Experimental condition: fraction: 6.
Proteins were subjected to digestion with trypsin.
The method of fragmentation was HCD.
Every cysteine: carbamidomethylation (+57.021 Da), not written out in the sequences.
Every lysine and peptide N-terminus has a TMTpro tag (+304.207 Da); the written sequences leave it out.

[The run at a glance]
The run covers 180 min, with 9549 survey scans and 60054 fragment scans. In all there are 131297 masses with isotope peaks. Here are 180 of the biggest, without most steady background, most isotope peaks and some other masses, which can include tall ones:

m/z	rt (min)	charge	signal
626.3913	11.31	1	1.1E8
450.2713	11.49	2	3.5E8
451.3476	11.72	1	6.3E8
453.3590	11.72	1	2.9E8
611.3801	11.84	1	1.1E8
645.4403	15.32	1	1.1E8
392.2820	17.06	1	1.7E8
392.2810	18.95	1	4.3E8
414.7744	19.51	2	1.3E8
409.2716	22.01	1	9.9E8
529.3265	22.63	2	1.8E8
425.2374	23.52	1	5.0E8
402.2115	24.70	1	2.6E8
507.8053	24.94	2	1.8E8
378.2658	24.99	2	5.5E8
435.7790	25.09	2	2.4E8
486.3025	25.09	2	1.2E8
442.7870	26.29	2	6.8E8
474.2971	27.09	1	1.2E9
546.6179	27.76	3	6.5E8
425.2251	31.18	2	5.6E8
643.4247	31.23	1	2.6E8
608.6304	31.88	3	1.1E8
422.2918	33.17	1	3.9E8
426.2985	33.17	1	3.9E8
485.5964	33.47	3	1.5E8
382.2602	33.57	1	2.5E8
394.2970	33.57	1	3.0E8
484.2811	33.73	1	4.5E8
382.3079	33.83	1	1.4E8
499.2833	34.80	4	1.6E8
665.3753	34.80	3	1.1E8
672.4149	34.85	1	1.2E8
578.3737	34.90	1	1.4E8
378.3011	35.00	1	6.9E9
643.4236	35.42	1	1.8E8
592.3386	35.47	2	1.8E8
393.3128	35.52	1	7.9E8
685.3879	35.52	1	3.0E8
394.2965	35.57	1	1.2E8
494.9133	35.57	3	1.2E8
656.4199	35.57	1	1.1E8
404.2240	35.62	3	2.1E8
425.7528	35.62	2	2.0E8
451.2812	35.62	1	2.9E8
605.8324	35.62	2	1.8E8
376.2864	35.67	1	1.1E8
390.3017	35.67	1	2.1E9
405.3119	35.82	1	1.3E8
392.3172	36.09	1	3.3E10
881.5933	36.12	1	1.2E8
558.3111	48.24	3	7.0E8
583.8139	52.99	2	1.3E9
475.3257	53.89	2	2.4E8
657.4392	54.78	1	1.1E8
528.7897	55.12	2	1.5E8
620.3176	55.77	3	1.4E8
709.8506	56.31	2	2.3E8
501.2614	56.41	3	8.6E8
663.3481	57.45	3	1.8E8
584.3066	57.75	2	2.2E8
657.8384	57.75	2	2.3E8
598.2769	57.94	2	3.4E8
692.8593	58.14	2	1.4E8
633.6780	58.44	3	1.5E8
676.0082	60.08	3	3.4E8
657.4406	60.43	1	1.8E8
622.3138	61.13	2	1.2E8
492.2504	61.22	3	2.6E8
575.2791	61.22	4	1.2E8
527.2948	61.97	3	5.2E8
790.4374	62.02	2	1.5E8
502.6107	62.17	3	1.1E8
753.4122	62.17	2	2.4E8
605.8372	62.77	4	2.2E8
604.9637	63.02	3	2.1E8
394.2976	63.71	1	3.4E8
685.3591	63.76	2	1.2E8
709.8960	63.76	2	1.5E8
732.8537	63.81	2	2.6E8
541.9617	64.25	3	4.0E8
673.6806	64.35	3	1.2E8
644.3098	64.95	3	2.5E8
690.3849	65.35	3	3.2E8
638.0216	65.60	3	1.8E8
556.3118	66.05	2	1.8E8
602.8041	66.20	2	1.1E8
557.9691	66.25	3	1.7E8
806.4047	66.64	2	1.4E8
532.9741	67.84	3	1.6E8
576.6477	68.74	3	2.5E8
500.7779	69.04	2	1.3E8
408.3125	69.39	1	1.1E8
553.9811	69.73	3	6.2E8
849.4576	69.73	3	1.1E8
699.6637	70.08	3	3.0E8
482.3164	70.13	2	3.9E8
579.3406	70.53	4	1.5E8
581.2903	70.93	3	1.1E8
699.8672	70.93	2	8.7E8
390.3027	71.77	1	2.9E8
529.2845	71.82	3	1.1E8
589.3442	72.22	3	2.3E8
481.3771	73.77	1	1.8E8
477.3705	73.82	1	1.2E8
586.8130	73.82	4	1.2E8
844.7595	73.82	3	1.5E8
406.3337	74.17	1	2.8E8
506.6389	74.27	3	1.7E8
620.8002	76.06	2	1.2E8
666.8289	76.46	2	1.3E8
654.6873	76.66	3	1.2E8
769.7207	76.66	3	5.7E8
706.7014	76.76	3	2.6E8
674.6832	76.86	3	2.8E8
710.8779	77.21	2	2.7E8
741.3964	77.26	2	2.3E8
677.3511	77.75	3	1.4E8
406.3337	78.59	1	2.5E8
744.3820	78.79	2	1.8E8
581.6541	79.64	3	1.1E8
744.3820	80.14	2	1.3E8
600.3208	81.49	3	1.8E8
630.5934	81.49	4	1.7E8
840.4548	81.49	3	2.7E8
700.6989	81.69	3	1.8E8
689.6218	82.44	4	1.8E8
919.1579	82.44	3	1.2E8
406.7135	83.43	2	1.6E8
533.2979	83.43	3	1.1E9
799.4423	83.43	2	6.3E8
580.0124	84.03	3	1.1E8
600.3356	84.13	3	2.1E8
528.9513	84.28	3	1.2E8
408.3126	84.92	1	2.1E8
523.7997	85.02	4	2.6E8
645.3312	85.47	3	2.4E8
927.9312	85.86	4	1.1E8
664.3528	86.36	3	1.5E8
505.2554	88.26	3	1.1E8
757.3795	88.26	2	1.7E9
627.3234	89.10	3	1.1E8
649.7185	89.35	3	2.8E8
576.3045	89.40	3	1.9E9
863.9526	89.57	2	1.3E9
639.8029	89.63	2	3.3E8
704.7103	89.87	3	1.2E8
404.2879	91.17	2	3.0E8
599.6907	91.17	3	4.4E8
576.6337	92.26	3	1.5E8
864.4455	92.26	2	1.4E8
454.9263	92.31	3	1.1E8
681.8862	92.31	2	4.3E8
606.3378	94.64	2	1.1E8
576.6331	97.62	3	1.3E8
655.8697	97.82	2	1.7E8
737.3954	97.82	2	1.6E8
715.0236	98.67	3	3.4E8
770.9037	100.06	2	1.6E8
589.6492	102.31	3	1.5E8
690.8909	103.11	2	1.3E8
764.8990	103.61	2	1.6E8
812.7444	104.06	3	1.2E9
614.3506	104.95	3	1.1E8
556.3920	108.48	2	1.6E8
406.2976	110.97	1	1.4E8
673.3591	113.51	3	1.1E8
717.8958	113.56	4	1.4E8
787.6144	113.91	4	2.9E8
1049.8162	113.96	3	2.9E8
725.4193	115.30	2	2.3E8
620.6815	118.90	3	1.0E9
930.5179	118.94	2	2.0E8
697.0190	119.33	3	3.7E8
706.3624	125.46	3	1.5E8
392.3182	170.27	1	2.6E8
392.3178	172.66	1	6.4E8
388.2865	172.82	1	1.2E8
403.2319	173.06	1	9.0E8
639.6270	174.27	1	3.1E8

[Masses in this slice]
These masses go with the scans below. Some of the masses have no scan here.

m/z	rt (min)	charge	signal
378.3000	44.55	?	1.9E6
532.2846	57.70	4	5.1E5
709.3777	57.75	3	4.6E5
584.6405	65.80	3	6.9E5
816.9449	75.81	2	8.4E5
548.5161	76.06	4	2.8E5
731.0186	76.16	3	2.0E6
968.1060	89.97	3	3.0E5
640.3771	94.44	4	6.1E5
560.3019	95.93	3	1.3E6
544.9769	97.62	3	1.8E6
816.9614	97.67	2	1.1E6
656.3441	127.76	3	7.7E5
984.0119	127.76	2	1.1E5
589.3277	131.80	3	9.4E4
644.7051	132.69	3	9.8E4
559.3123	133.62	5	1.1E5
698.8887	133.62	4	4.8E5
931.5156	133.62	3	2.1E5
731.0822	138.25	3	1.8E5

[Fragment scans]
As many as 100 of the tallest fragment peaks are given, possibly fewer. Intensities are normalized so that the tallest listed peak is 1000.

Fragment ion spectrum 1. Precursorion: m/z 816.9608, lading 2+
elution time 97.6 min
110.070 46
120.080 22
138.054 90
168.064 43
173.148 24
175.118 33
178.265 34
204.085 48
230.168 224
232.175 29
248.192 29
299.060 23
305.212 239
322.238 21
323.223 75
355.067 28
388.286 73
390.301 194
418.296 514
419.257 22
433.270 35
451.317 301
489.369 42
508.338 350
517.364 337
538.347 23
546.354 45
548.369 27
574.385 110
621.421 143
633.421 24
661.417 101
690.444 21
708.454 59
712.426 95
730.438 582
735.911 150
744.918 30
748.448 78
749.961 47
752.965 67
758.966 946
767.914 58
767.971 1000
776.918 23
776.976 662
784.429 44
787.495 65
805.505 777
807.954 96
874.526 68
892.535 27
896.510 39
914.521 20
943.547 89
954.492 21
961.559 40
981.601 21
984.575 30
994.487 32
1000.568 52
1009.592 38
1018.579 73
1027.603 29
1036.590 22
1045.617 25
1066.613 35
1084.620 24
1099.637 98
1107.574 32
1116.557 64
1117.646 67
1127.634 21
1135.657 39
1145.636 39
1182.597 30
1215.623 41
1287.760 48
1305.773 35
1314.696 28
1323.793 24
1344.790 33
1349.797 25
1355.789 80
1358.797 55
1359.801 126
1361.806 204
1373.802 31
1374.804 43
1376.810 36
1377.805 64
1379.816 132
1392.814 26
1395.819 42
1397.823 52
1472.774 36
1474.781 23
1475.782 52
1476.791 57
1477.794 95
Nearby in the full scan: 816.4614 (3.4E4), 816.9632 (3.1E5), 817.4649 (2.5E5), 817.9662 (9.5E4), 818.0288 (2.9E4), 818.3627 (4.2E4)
Possible sequences:
1. LVGSS(+79.97)PSLGK - confident, 98%
Peak assignments: 305.212: tag ion | 390.301: a1 | 418.296: b1 | 451.317: y1 | 489.369: a2 | 508.338: y2 | 517.364: b2 | 574.385: b3 | 621.421: y3 | 633.421: a4 | 661.417: b4 | 690.444: y4-H2O | 708.454: y4 | 730.438: b5-H3PO4 | 767.971: precursor-H3PO4^2+ | 787.495: y5-H2O | 805.505: y5 | 807.954: precursor-H2O^2+ | 874.526: y6-H3PO4 | 914.521: b7-H3PO4 | 954.492: y6-H2O | 961.559: y7-H3PO4 | 994.487: b7-H2O | 1018.579: y8-H3PO4 | 1027.603: b8-H3PO4 | 1084.620: b9-H3PO4 | 1107.574: b8-H2O | 1116.557: y8 | 1117.646: y9-H3PO4 | 1182.597: b9 | 1215.623: y9

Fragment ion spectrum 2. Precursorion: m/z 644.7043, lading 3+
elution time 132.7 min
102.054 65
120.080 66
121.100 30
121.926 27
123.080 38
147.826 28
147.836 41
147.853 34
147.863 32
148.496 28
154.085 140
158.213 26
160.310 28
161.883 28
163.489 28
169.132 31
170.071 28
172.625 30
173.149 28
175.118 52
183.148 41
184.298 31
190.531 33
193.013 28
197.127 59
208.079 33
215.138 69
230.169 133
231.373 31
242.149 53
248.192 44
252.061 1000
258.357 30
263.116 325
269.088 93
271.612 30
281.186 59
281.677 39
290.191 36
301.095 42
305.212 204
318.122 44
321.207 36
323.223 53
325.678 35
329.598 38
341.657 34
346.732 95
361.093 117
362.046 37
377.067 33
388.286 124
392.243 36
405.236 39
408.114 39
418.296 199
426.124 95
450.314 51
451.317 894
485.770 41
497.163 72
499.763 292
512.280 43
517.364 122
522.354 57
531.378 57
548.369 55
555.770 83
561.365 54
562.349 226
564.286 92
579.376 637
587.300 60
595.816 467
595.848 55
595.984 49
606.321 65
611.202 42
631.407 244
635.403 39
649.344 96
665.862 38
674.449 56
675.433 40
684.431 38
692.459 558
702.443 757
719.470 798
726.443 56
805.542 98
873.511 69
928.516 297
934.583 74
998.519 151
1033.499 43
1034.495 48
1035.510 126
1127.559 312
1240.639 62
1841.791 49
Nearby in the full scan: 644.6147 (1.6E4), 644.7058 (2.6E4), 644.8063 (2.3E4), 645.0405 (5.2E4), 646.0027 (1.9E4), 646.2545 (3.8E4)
Possible sequences:
1. GWT(+79.97)LRELIQK - fairly confident, 85%
Peak assignments: 102.054: Imm-E | 281.677: y2-NH3^2+ | 290.191: y2^2+ | 305.212: tag ion | 346.732: y3^2+ | 451.317: y1 | 499.763: b5^2+ | 555.770: b6-NH3^2+ | 561.365: y2-H2O | 562.349: y2-NH3 | 564.286: b6^2+ | 579.376: y2 | 674.449: y3-H2O | 675.433: y3-NH3 | 692.459: y3 | 805.542: y4 | 934.583: y5 | 998.519: b5 | 1127.559: b6 | 1240.639: b7

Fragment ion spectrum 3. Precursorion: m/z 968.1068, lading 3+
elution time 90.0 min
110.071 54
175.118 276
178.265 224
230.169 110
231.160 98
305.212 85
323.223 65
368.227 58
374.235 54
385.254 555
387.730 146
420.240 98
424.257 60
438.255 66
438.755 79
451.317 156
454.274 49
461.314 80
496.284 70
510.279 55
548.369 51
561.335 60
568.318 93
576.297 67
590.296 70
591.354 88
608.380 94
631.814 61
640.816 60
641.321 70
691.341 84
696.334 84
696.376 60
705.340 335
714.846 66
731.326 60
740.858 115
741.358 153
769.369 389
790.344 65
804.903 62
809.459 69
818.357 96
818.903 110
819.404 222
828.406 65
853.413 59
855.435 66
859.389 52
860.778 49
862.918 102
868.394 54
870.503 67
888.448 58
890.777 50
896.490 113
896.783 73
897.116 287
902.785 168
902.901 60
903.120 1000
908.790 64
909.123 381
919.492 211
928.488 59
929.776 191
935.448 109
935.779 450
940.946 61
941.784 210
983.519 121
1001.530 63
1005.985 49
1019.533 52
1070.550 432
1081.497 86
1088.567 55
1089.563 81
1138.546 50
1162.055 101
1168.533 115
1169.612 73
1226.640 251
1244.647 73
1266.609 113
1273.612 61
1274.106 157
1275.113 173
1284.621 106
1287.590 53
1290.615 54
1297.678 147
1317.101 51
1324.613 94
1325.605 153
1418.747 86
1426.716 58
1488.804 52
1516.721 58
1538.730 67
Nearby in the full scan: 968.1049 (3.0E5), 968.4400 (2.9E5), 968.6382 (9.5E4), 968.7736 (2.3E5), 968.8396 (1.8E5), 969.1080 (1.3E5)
Possible sequences:
1. RFPS(+79.97)TGSCTEAGVSSSLQNS(+79.97)PIR - fairly confident, 90%
Peak assignments: 175.118: y1 | 231.160: b1^2+ | 305.212: tag ion | 368.227: y3-NH3 | 385.254: y3 | 387.730: b4-H3PO4^2+ | 438.255: b5-H3PO4^2+ | 454.274: y4-H3PO4 | 461.314: b1 | 510.279: b7-H3PO4^2+ | 568.318: y5-H3PO4 | 590.296: b8-H3PO4^2+ | 591.354: b2-NH3 | 608.380: b2 | 640.816: b9-H3PO4^2+ | 641.321: b9-H3PO4^2+ 13C | 696.376: y6-H3PO4 | 705.340: b10-H3PO4^2+ | 740.858: b11-H3PO4^2+ | 741.358: b11-H3PO4^2+ 13C | 769.369: b12-H3PO4^2+ | 809.459: y7-H3PO4 | 818.357: b12^2+ | 818.903: b13-H3PO4^2+ | 896.490: y8-H3PO4 | 902.901: b14-NH3^2+ | 935.448: precursor-H3PO4^3+ | 983.519: y9-H3PO4 | 1005.985: b17-H3PO4^2+ | 1070.550: y10-H3PO4 | 1081.497: y9 | 1168.533: y10 | 1169.612: y11-H3PO4 | 1226.640: y12-H3PO4 | 1297.678: y13-H3PO4 | 1324.613: y12 | 1426.716: y14-H3PO4

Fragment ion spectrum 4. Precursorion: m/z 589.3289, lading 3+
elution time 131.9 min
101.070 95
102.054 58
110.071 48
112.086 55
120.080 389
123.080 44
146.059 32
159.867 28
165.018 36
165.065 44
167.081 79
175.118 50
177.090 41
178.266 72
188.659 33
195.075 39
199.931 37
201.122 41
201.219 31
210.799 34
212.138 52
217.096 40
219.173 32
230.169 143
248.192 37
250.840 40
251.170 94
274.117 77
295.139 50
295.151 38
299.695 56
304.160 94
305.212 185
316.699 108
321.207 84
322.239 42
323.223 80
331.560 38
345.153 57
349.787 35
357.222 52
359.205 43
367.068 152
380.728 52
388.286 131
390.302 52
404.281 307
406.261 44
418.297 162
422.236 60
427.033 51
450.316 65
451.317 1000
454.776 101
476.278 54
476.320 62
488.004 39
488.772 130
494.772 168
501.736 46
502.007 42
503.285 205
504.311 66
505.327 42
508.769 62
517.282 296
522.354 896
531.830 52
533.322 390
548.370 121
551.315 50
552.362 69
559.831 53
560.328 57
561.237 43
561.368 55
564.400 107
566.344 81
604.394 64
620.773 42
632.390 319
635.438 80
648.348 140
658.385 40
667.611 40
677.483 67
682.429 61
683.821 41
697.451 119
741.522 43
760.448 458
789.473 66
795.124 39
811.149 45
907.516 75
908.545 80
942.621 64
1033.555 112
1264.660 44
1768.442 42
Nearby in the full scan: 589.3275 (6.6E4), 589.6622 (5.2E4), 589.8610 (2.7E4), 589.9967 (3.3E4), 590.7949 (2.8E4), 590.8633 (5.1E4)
Possible sequences:
1. LDVQFS(+79.97)GLAK - confident, 99%
Peak assignments: 101.070: Imm-Q | 120.080: Imm-F | 305.212: tag ion | 390.302: a1 | 418.297: b1 | 451.317: y1 | 454.776: y6-H3PO4^2+ | 505.327: a2 | 522.354: y2 | 533.322: b2 | 604.394: a3 | 632.390: b3 | 635.438: y3 | 760.448: b4 | 907.516: b5 | 908.545: y6-H3PO4 | 1033.555: b7-H3PO4

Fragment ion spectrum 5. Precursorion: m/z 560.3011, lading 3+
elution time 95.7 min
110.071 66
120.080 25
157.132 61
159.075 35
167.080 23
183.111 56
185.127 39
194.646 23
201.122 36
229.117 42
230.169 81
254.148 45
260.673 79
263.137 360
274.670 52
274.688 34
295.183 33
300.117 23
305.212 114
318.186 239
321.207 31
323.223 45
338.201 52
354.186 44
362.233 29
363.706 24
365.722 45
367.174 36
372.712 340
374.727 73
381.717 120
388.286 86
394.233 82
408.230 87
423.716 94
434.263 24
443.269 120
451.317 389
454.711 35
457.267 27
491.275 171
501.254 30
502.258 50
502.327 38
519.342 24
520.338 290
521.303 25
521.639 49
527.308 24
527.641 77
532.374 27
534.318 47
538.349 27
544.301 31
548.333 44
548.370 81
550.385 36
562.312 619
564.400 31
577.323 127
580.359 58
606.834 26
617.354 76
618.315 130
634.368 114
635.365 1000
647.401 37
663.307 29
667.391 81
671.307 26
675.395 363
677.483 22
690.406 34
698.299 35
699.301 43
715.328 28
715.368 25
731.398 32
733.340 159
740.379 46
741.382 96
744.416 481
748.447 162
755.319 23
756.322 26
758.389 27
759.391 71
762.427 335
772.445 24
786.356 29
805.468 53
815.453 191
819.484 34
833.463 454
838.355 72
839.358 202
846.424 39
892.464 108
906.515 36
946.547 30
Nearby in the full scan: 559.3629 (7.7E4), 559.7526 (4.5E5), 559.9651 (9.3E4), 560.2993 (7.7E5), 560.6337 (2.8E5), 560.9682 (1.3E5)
Possible sequences:
1. GEALSALDS(+79.97)K - confident, 99%
Peak assignments: 157.132: internal-AL-CO | 159.075: internal-SA | 183.111: internal-LS-H2O | 185.127: internal-AL | 201.122: internal-LS | 229.117: internal-LD | 260.673: y2-H3PO4^2+ | 305.212: tag ion | 318.186: y3-H3PO4^2+ | 362.233: b1 | 367.174: y3^2+ | 374.727: y4-H3PO4^2+ | 423.716: y4^2+ | 451.317: y1 | 491.275: b2 | 520.338: y2-H3PO4 | 527.641: precursor-H3PO4^3+ | 534.318: a3 | 544.301: b3-H2O | 562.312: b3 | 618.315: y2 | 635.365: y3-H3PO4 | 647.401: a4 | 675.395: b4 | 715.328: y3-H2O | 733.340: y3 | 744.416: b5-H2O | 748.447: y4-H3PO4 | 762.427: b5 | 805.468: a6 | 815.453: b6-H2O | 819.484: y5-H3PO4 | 833.463: b6 | 846.424: y4 | 906.515: y6-H3PO4 | 946.547: b7

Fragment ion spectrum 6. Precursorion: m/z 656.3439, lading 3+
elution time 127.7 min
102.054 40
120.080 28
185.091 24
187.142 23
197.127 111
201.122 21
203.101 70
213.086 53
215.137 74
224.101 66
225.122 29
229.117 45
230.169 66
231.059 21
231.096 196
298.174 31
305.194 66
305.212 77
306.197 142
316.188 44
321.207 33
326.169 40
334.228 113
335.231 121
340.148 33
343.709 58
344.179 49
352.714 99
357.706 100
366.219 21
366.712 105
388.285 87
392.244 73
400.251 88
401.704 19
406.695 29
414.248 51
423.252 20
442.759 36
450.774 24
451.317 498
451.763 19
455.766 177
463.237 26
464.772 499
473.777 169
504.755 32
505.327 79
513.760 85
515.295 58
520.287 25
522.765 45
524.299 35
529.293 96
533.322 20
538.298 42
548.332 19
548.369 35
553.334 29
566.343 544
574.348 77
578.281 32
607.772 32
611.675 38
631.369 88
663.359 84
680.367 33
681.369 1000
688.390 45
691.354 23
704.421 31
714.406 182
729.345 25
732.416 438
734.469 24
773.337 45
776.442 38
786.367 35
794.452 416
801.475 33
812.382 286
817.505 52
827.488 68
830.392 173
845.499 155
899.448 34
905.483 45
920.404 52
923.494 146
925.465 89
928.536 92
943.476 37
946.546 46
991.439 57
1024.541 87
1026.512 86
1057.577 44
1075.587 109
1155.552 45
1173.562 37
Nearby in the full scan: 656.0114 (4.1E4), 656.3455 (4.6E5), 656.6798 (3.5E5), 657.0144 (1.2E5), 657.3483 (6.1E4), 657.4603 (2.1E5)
Possible sequences:
1. SLS(+79.97)GTLTELDDK - confident, 99%
Peak assignments: 102.054: Imm-E | 187.142: internal-TL-CO | 197.127: internal-TL-H2O | 201.122: internal-LD-CO | 203.101: internal-TE-CO | 213.086: internal-TE-H2O | 215.137: internal-TL | 229.117: internal-LD | 231.059: internal-DD | 231.096: internal-TE | 305.212: tag ion | 326.169: internal-LTE-H2O | 344.179: internal-LTE | 392.244: b1 | 451.317: y1 | 505.327: b2 | 548.332: y2-H2O | 566.343: y2 | 574.348: b3-H3PO4 | 631.369: b4-H3PO4 | 663.359: y3-H2O | 681.369: y3 | 729.345: b4 | 732.416: b5-H3PO4 | 776.442: y4-H2O | 794.452: y4 | 812.382: b5-H2O | 830.392: b5 | 845.499: b6-H3PO4 | 905.483: y5-H2O | 923.494: y5 | 925.465: b6-H2O | 943.476: b6 | 946.546: b7-H3PO4 | 1024.541: y6 | 1026.512: b7-H2O | 1075.587: b8-H3PO4 | 1155.552: b8-H2O | 1173.562: b8

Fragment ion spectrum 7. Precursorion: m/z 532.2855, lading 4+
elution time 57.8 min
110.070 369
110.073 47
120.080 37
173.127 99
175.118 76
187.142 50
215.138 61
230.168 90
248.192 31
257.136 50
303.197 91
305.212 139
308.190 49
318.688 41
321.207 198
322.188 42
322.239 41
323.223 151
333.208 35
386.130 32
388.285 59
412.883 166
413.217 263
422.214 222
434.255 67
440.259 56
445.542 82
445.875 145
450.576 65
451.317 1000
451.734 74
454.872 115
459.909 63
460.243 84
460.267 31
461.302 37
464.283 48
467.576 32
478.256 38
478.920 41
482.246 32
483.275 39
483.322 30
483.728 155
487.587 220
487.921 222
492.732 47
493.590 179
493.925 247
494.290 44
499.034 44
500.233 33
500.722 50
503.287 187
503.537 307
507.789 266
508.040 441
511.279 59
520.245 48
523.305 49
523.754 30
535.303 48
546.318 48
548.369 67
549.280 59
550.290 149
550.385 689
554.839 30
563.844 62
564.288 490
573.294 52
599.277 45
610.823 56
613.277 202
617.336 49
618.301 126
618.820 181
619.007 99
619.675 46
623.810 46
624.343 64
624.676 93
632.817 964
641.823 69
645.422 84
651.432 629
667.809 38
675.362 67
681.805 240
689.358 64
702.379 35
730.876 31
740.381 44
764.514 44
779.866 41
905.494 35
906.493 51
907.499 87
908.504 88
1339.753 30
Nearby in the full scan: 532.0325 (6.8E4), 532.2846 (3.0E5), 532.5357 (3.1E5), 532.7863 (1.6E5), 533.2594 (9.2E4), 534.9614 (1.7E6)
Possible sequences:
1. EDS(+79.97)QRPGAHLTVK - confident, 98%
Peak assignments: 110.070: Imm-H | 187.142: internal-LT-CO | 215.138: internal-LT | 305.212: tag ion | 434.255: b1 | 451.317: y1 | 451.734: b5-H3PO4^2+ | 454.872: b9^3+ | 500.722: b5^2+ | 507.789: precursor-H3PO4^4+ | 508.040: precursor-H3PO4^4+ 13C | 549.280: b2 | 550.385: y2 | 554.839: y8-H2O^2+ | 563.844: y8^2+ | 564.288: b8-H3PO4^2+ | 613.277: b8^2+ | 618.301: b3-H3PO4 | 632.817: b9-H3PO4^2+ | 651.432: y3 | 681.805: b9^2+ | 689.358: b10-H3PO4^2+ | 764.514: y4 | 779.866: b11-H2O^2+

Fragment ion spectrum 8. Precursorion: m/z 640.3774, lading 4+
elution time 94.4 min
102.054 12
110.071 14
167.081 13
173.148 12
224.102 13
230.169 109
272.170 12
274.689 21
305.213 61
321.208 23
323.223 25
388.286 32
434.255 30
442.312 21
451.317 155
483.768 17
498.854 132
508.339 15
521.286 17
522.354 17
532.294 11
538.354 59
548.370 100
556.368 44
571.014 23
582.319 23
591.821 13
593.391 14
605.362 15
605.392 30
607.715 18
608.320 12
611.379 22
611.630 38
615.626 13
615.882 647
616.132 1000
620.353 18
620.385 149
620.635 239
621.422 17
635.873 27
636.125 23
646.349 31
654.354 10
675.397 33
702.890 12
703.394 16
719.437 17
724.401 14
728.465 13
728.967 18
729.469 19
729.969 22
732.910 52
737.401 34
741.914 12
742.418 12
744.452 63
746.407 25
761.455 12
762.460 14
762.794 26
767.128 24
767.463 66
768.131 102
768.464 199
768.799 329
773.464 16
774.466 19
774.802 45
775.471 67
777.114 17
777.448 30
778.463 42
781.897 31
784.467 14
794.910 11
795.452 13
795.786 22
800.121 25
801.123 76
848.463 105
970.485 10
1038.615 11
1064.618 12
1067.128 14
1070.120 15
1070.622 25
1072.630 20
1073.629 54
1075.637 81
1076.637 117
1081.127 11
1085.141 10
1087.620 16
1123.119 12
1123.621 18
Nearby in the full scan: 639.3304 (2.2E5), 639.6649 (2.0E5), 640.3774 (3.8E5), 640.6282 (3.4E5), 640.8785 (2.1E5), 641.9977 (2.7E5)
Possible sequences:
1. ESVLDKS(+79.97)DLKK - confident, 99%
Peak assignments: 102.054: Imm-E | 305.213: tag ion | 434.255: b1 | 442.312: y2^2+ | 451.317: y1 | 498.854: y3^2+ | 521.286: b2 | 556.368: y4^2+ | 571.014: y6^3+ | 615.882: precursor-H3PO4^4+ | 616.132: precursor-H3PO4^4+ 13C | 620.353: b3 | 635.873: precursor-H2O^4+ | 636.125: precursor-NH3^4+ | 675.397: b7-H3PO4^2+ | 703.394: b10^3+ | 732.910: b8-H3PO4^2+ | 781.897: b8^2+ | 848.463: b5

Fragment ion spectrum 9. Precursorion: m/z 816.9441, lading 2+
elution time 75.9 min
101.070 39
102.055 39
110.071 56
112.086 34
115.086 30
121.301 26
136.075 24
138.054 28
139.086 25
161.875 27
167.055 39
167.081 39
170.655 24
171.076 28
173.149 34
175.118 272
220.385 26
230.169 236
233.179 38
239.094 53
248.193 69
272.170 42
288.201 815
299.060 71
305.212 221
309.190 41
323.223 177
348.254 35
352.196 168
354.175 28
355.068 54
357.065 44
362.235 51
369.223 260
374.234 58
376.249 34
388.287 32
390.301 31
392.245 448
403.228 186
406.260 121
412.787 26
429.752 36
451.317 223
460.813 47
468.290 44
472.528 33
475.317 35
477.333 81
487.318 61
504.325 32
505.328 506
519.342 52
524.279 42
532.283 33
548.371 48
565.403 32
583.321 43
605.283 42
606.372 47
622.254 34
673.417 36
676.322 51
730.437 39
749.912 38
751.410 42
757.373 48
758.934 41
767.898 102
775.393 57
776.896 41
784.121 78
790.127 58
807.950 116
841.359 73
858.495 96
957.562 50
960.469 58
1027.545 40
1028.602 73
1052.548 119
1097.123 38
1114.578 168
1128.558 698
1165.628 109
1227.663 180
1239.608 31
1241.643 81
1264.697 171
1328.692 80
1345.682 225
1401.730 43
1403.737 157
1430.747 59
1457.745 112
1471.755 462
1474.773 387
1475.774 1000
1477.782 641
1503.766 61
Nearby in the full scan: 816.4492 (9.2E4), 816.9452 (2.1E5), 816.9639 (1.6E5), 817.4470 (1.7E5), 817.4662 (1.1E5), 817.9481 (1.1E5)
Possible sequences:
1. SIPAGQVASDDLR - confident, 99%
Peak assignments: 101.070: Imm-Q | 112.086: Imm-R-NH3 | 175.118: y1 | 288.201: y2 | 305.212: tag ion | 354.175: internal-PAGQ | 392.245: b1 | 403.228: y3 | 477.333: a2 | 487.318: b2-H2O | 505.328: b2 | 524.279: internal-PAGQVA | 605.283: y5 | 673.417: b4 | 676.322: y6 | 730.437: b5 | 757.373: y7-H2O | 775.393: y7 | 858.495: b6 | 957.562: b7 | 960.469: y9 | 1028.602: b8 | 1128.558: y11 | 1241.643: y12 | 1345.682: b11

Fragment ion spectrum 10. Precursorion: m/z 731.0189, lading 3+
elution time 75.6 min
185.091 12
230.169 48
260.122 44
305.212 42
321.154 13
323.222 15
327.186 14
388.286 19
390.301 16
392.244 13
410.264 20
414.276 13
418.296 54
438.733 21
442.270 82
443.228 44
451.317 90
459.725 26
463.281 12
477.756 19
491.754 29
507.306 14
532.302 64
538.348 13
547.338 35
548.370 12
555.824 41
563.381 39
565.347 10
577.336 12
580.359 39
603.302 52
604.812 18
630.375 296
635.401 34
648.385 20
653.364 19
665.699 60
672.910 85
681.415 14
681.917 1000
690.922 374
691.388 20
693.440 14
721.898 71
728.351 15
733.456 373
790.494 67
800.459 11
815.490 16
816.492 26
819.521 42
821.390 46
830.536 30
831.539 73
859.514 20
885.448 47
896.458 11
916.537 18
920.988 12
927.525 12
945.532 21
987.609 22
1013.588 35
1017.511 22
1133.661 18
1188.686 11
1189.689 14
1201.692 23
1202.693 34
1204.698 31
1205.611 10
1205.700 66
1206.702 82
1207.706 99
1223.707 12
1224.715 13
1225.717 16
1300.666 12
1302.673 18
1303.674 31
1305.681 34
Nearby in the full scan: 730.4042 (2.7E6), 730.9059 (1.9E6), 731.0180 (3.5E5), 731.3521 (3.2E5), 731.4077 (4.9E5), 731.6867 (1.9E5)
Possible sequences:
1. HPNYS(+79.97)PPGS(+79.97)PIEK - fairly confident, 90%
Peak assignments: 305.212: tag ion | 327.186: b3^2+ | 414.276: a1 | 442.270: b1 | 443.228: b5-H3PO4^2+ | 451.317: y1 | 491.754: b6-H3PO4^2+ | 555.824: y8-H3PO4^2+ | 580.359: y2 | 604.812: y8^2+ | 653.364: b3 | 693.440: y3 | 790.494: y4 | 859.514: y5-H3PO4 | 885.448: b5-H3PO4 | 916.537: y6-H3PO4 | 1013.588: y7-H3PO4

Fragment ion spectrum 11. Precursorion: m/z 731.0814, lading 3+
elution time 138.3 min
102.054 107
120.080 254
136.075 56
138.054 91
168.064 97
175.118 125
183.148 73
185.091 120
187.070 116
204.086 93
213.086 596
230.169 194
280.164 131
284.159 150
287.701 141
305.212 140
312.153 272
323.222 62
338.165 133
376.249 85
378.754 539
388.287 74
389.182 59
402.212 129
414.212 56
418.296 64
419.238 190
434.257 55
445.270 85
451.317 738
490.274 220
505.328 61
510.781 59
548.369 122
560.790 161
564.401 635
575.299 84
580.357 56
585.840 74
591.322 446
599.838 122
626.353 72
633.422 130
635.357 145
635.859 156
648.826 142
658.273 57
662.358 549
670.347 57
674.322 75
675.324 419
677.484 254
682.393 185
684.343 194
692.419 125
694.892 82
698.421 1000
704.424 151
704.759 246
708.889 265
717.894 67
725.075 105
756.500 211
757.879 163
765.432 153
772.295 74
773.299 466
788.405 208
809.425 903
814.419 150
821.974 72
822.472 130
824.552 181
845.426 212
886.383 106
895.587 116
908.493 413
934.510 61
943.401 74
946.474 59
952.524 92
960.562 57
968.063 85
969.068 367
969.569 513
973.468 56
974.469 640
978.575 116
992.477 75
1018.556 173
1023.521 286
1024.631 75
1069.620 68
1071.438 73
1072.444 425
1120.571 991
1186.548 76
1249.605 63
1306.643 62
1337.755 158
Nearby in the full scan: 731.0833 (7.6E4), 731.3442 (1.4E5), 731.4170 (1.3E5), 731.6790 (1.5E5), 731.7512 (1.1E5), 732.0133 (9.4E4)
Possible sequences:
1. LRLS(+79.97)PSEEAFILK - confident, 98%
Peak assignments: 102.054: Imm-E | 120.080: Imm-F | 287.701: b2^2+ | 305.212: tag ion | 378.754: b4-H3PO4^2+ | 418.296: b1 | 451.317: y1 | 510.781: b6-H2O^2+ | 564.401: y2 | 575.299: b7-H2O^2+ | 599.838: b8-H3PO4^2+ | 635.357: b9-H3PO4^2+ | 635.859: b9-H3PO4^2+ 13C | 648.826: b8^2+ | 677.484: y3 | 684.343: b9^2+ | 698.421: precursor-H3PO4^3+ | 708.889: b10-H3PO4^2+ | 725.075: precursor-H2O^3+ | 756.500: b4-H3PO4 | 757.879: b10^2+ | 765.432: b11-H3PO4^2+ | 809.425: y11^2+ | 814.419: b11^2+ | 821.974: b12-H3PO4^2+ | 822.472: b12-H3PO4^2+ 13C | 824.552: y4 | 895.587: y5 | 934.510: b5-NH3 | 1024.631: y6 | 1069.620: b7-H3PO4 | 1337.755: y9

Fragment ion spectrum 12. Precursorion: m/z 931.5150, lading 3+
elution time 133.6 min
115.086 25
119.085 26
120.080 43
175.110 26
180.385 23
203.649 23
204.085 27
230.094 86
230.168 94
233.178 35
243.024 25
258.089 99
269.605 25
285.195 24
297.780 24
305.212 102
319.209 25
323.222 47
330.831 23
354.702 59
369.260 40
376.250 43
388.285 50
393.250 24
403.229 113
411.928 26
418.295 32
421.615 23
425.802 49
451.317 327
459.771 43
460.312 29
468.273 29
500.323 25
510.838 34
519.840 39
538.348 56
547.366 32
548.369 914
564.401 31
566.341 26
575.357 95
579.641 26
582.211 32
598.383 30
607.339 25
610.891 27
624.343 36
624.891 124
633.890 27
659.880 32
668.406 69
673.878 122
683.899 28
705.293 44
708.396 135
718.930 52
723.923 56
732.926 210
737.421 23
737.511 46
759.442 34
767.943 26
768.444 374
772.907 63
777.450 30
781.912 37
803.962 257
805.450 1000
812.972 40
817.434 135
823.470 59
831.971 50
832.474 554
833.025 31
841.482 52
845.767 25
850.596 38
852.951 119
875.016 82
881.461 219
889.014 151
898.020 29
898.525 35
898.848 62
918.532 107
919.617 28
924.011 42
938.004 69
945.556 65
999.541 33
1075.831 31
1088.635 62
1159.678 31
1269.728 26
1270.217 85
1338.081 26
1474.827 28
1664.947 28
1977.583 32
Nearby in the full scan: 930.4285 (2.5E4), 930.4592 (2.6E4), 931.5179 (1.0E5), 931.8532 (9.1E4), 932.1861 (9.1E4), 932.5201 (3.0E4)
Possible sequences:
1. KIS(+79.97)TEVSEAAGLLPCPK - fairly confident, 95%
Peak assignments: 230.094: internal-PC-CO | 258.089: internal-PC | 305.212: tag ion | 354.702: y3^2+ | 369.260: b1^2+ | 403.229: y4^2+ | 425.802: b2^2+ | 451.317: y1 | 459.771: y5^2+ | 460.312: b3-H3PO4^2+ | 510.838: b4-H3PO4^2+ | 548.369: y2 | 575.357: b5-H3PO4^2+ | 624.343: b5^2+ | 624.891: b6-H3PO4^2+ | 668.406: b7-H3PO4^2+ | 673.878: b6^2+ | 708.396: y3 | 732.926: b8-H3PO4^2+ | 737.511: b1 | 768.444: b9-H3PO4^2+ | 772.907: b8-H2O^2+ | 781.912: b8^2+ | 803.962: b10-H3PO4^2+ | 805.450: y4 | 817.434: b9^2+ | 832.474: b11-H3PO4^2+ | 850.596: b2 | 852.951: b10^2+ | 881.461: b11^2+ | 889.014: b12-H3PO4^2+ | 898.848: precursor-H3PO4^3+ | 918.532: y5 | 919.617: b3-H3PO4 | 938.004: b12^2+ | 945.556: b13-H3PO4^2+ | 1088.635: y7 | 1159.678: y8

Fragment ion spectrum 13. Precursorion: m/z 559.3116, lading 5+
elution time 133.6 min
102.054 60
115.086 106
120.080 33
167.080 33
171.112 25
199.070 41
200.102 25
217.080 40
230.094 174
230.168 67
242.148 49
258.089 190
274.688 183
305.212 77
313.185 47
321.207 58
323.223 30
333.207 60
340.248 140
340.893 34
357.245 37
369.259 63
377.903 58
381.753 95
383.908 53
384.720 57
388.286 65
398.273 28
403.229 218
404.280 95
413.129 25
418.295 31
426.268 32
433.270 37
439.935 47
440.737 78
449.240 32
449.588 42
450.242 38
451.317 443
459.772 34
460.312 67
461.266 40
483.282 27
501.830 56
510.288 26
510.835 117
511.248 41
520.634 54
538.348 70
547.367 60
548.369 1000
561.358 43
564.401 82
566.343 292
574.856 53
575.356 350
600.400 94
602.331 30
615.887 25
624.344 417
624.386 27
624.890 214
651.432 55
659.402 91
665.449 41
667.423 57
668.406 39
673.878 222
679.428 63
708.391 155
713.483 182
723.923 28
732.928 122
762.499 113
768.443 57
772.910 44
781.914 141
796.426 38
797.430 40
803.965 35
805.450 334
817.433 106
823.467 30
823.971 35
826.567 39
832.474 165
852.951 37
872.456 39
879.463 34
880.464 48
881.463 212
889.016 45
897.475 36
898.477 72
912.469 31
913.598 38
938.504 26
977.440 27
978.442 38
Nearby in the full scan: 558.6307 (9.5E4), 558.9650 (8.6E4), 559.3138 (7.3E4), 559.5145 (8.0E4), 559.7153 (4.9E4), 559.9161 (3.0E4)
Same neutral mass as scan 12, in a different charge state and at about the same time. Shared peaks include scan 12's b9^2+, b10^2+, b11^2+, y1, y2, y4, y4^2+ and y5^2+.
Possible sequences:
1. KIS(+79.97)TEVSEAAGLLPCPK - fairly confident, 90%
Peak assignments: 102.054: Imm-E | 171.112: internal-GL | 199.070: internal-SE-H2O | 200.102: internal-AAG | 217.080: internal-SE | 230.094: internal-PC-CO | 242.148: internal-AGL | 258.089: internal-PC | 274.688: y2^2+ | 305.212: tag ion | 313.185: internal-AAGL | 369.259: b1^2+ | 403.229: y4^2+ | 451.317: y1 | 459.772: y5^2+ | 460.312: b3-H3PO4^2+ | 510.835: b4-H3PO4^2+ | 548.369: y2 | 575.356: b5-H3PO4^2+ | 624.344: b5^2+ | 624.890: b6-H3PO4^2+ | 668.406: b7-H3PO4^2+ | 673.878: b6^2+ | 732.928: b8-H3PO4^2+ | 768.443: b9-H3PO4^2+ | 772.910: b8-H2O^2+ | 781.914: b8^2+ | 803.965: b10-H3PO4^2+ | 805.450: y4 | 817.433: b9^2+ | 832.474: b11-H3PO4^2+ | 852.951: b10^2+ | 872.456: b11-H2O^2+ | 879.463: y14-H2O^2+ | 881.463: b11^2+ | 889.016: b12-H3PO4^2+

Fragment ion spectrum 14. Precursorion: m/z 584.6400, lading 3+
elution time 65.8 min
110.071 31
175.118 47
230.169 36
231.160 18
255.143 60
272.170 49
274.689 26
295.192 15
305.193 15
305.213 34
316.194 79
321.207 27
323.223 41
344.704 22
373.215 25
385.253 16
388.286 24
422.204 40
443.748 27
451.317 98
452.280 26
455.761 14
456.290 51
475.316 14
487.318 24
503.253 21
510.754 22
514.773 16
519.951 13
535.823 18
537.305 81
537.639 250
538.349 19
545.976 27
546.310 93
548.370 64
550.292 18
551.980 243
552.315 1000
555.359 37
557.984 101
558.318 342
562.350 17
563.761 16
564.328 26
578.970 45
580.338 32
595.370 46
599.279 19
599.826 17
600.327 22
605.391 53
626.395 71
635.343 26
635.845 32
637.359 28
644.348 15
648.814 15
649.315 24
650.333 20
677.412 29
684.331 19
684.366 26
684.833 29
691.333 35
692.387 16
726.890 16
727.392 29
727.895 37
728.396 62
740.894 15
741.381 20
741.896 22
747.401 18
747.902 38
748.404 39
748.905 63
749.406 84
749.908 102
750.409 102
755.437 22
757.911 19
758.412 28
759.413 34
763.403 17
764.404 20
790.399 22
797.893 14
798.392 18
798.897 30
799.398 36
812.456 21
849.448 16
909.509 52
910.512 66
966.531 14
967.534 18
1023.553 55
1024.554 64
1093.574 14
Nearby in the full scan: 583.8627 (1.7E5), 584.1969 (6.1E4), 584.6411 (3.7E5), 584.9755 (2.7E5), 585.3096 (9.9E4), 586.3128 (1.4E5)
Possible sequences:
1. RTS(+79.97)GGPGEAVALPR - fairly confident, 90%
2. RT(+79.97)SGGPGEAVALPR - doubtful, 10%
The site of the modification is ambiguous.
Peak assignments for the first candidate: 175.118: y1 | 231.160: b1^2+ | 255.143: y2-NH3 | 272.170: y2 | 305.213: tag ion | 316.194: b3-H3PO4^2+ | 344.704: b4-H3PO4^2+ | 373.215: b5-H3PO4^2+ | 385.253: y3 | 422.204: b5^2+ | 456.290: y4 | 514.773: b8-H3PO4^2+ | 550.292: b9-H3PO4^2+ | 551.980: precursor-H3PO4^3+ | 555.359: y5 | 563.761: b8^2+ | 599.279: b9^2+ | 599.826: b10-H3PO4^2+ | 600.327: b10-H3PO4^2+ 13C | 626.395: y6 | 635.343: b11-H3PO4^2+ | 635.845: b11-H3PO4^2+ 13C | 648.814: b10^2+ | 684.331: b11^2+ | 684.833: b11^2+ 13C | 755.437: y7 | 812.456: y8 | 909.509: y9 | 966.531: y10 | 1023.553: y11 | 1024.554: y11 13C

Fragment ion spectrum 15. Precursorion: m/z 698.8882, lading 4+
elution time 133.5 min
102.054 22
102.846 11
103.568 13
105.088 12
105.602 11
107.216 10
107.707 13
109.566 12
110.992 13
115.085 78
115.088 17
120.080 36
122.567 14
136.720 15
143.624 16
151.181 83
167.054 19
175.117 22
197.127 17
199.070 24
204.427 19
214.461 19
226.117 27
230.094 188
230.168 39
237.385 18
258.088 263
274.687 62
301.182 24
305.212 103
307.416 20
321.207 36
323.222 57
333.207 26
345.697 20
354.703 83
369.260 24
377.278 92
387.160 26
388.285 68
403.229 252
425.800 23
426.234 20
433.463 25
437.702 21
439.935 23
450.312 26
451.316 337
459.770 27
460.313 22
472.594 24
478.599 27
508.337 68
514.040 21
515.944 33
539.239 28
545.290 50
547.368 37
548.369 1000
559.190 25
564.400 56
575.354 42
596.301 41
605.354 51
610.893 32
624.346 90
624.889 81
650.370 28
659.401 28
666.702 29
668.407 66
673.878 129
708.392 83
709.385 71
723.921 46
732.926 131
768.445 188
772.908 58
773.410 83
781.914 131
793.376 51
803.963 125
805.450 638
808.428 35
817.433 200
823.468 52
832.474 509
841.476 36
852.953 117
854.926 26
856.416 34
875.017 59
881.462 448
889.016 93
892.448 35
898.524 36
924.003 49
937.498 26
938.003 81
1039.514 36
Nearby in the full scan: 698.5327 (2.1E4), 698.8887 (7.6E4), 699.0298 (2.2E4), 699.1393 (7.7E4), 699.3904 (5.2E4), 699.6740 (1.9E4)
The same neutral mass as scan 12, at another charge and at about the same time. Recurring here: scan 12's b12^2+, y1, y2, y3, y3^2+, y4, y4^2+ and y5^2+.
Possible sequences:
1. KIS(+79.97)TEVSEAAGLLPCPK - fairly confident, 90%
2. KIST(+79.97)EVSEAAGLLPCPK - doubtful, 10%
The site of the modification is ambiguous.
Peak assignments for the first candidate: 102.054: Imm-E | 230.094: internal-PC-CO | 258.088: internal-PC | 274.687: y2^2+ | 305.212: tag ion | 354.703: y3^2+ | 369.260: b1^2+ | 403.229: y4^2+ | 425.800: b2^2+ | 451.316: y1 | 459.770: y5^2+ | 460.313: b3-H3PO4^2+ | 548.369: y2 | 575.354: b5-H3PO4^2+ | 624.346: b5^2+ | 624.889: b6-H3PO4^2+ | 668.407: b7-H3PO4^2+ | 673.878: b6^2+ | 708.392: y3 | 732.926: b8-H3PO4^2+ | 768.445: b9-H3PO4^2+ | 772.908: b8-H2O^2+ | 773.410: b8-H2O^2+ 13C | 781.914: b8^2+ | 803.963: b10-H3PO4^2+ | 805.450: y4 | 808.428: b9-H2O^2+ | 817.433: b9^2+ | 832.474: b11-H3PO4^2+ | 852.953: b10^2+ | 881.462: b11^2+ | 889.016: b12-H3PO4^2+ | 938.003: b12^2+

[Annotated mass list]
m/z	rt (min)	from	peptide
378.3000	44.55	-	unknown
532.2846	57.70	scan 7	EDS(+79.97)QRPGAHLTVK
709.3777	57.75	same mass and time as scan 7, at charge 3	EDS(+79.97)QRPGAHLTVK
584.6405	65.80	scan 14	RTS(+79.97)GGPGEAVALPR (site uncertain)
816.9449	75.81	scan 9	SIPAGQVASDDLR
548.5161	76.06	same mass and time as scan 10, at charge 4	HPNYS(+79.97)PPGS(+79.97)PIEK
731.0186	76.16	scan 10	HPNYS(+79.97)PPGS(+79.97)PIEK
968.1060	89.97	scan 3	RFPS(+79.97)TGSCTEAGVSSSLQNS(+79.97)PIR
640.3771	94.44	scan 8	ESVLDKS(+79.97)DLKK
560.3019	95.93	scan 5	GEALSALDS(+79.97)K
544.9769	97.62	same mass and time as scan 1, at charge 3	LVGSS(+79.97)PSLGK
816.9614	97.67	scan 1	LVGSS(+79.97)PSLGK
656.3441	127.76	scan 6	SLS(+79.97)GTLTELDDK
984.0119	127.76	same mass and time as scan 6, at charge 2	SLS(+79.97)GTLTELDDK
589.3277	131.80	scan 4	LDVQFS(+79.97)GLAK
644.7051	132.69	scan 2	GWT(+79.97)LRELIQK
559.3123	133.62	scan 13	KIS(+79.97)TEVSEAAGLLPCPK
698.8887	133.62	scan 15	KIS(+79.97)TEVSEAAGLLPCPK (site uncertain)
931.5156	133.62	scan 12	KIS(+79.97)TEVSEAAGLLPCPK
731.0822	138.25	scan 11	LRLS(+79.97)PSEEAFILK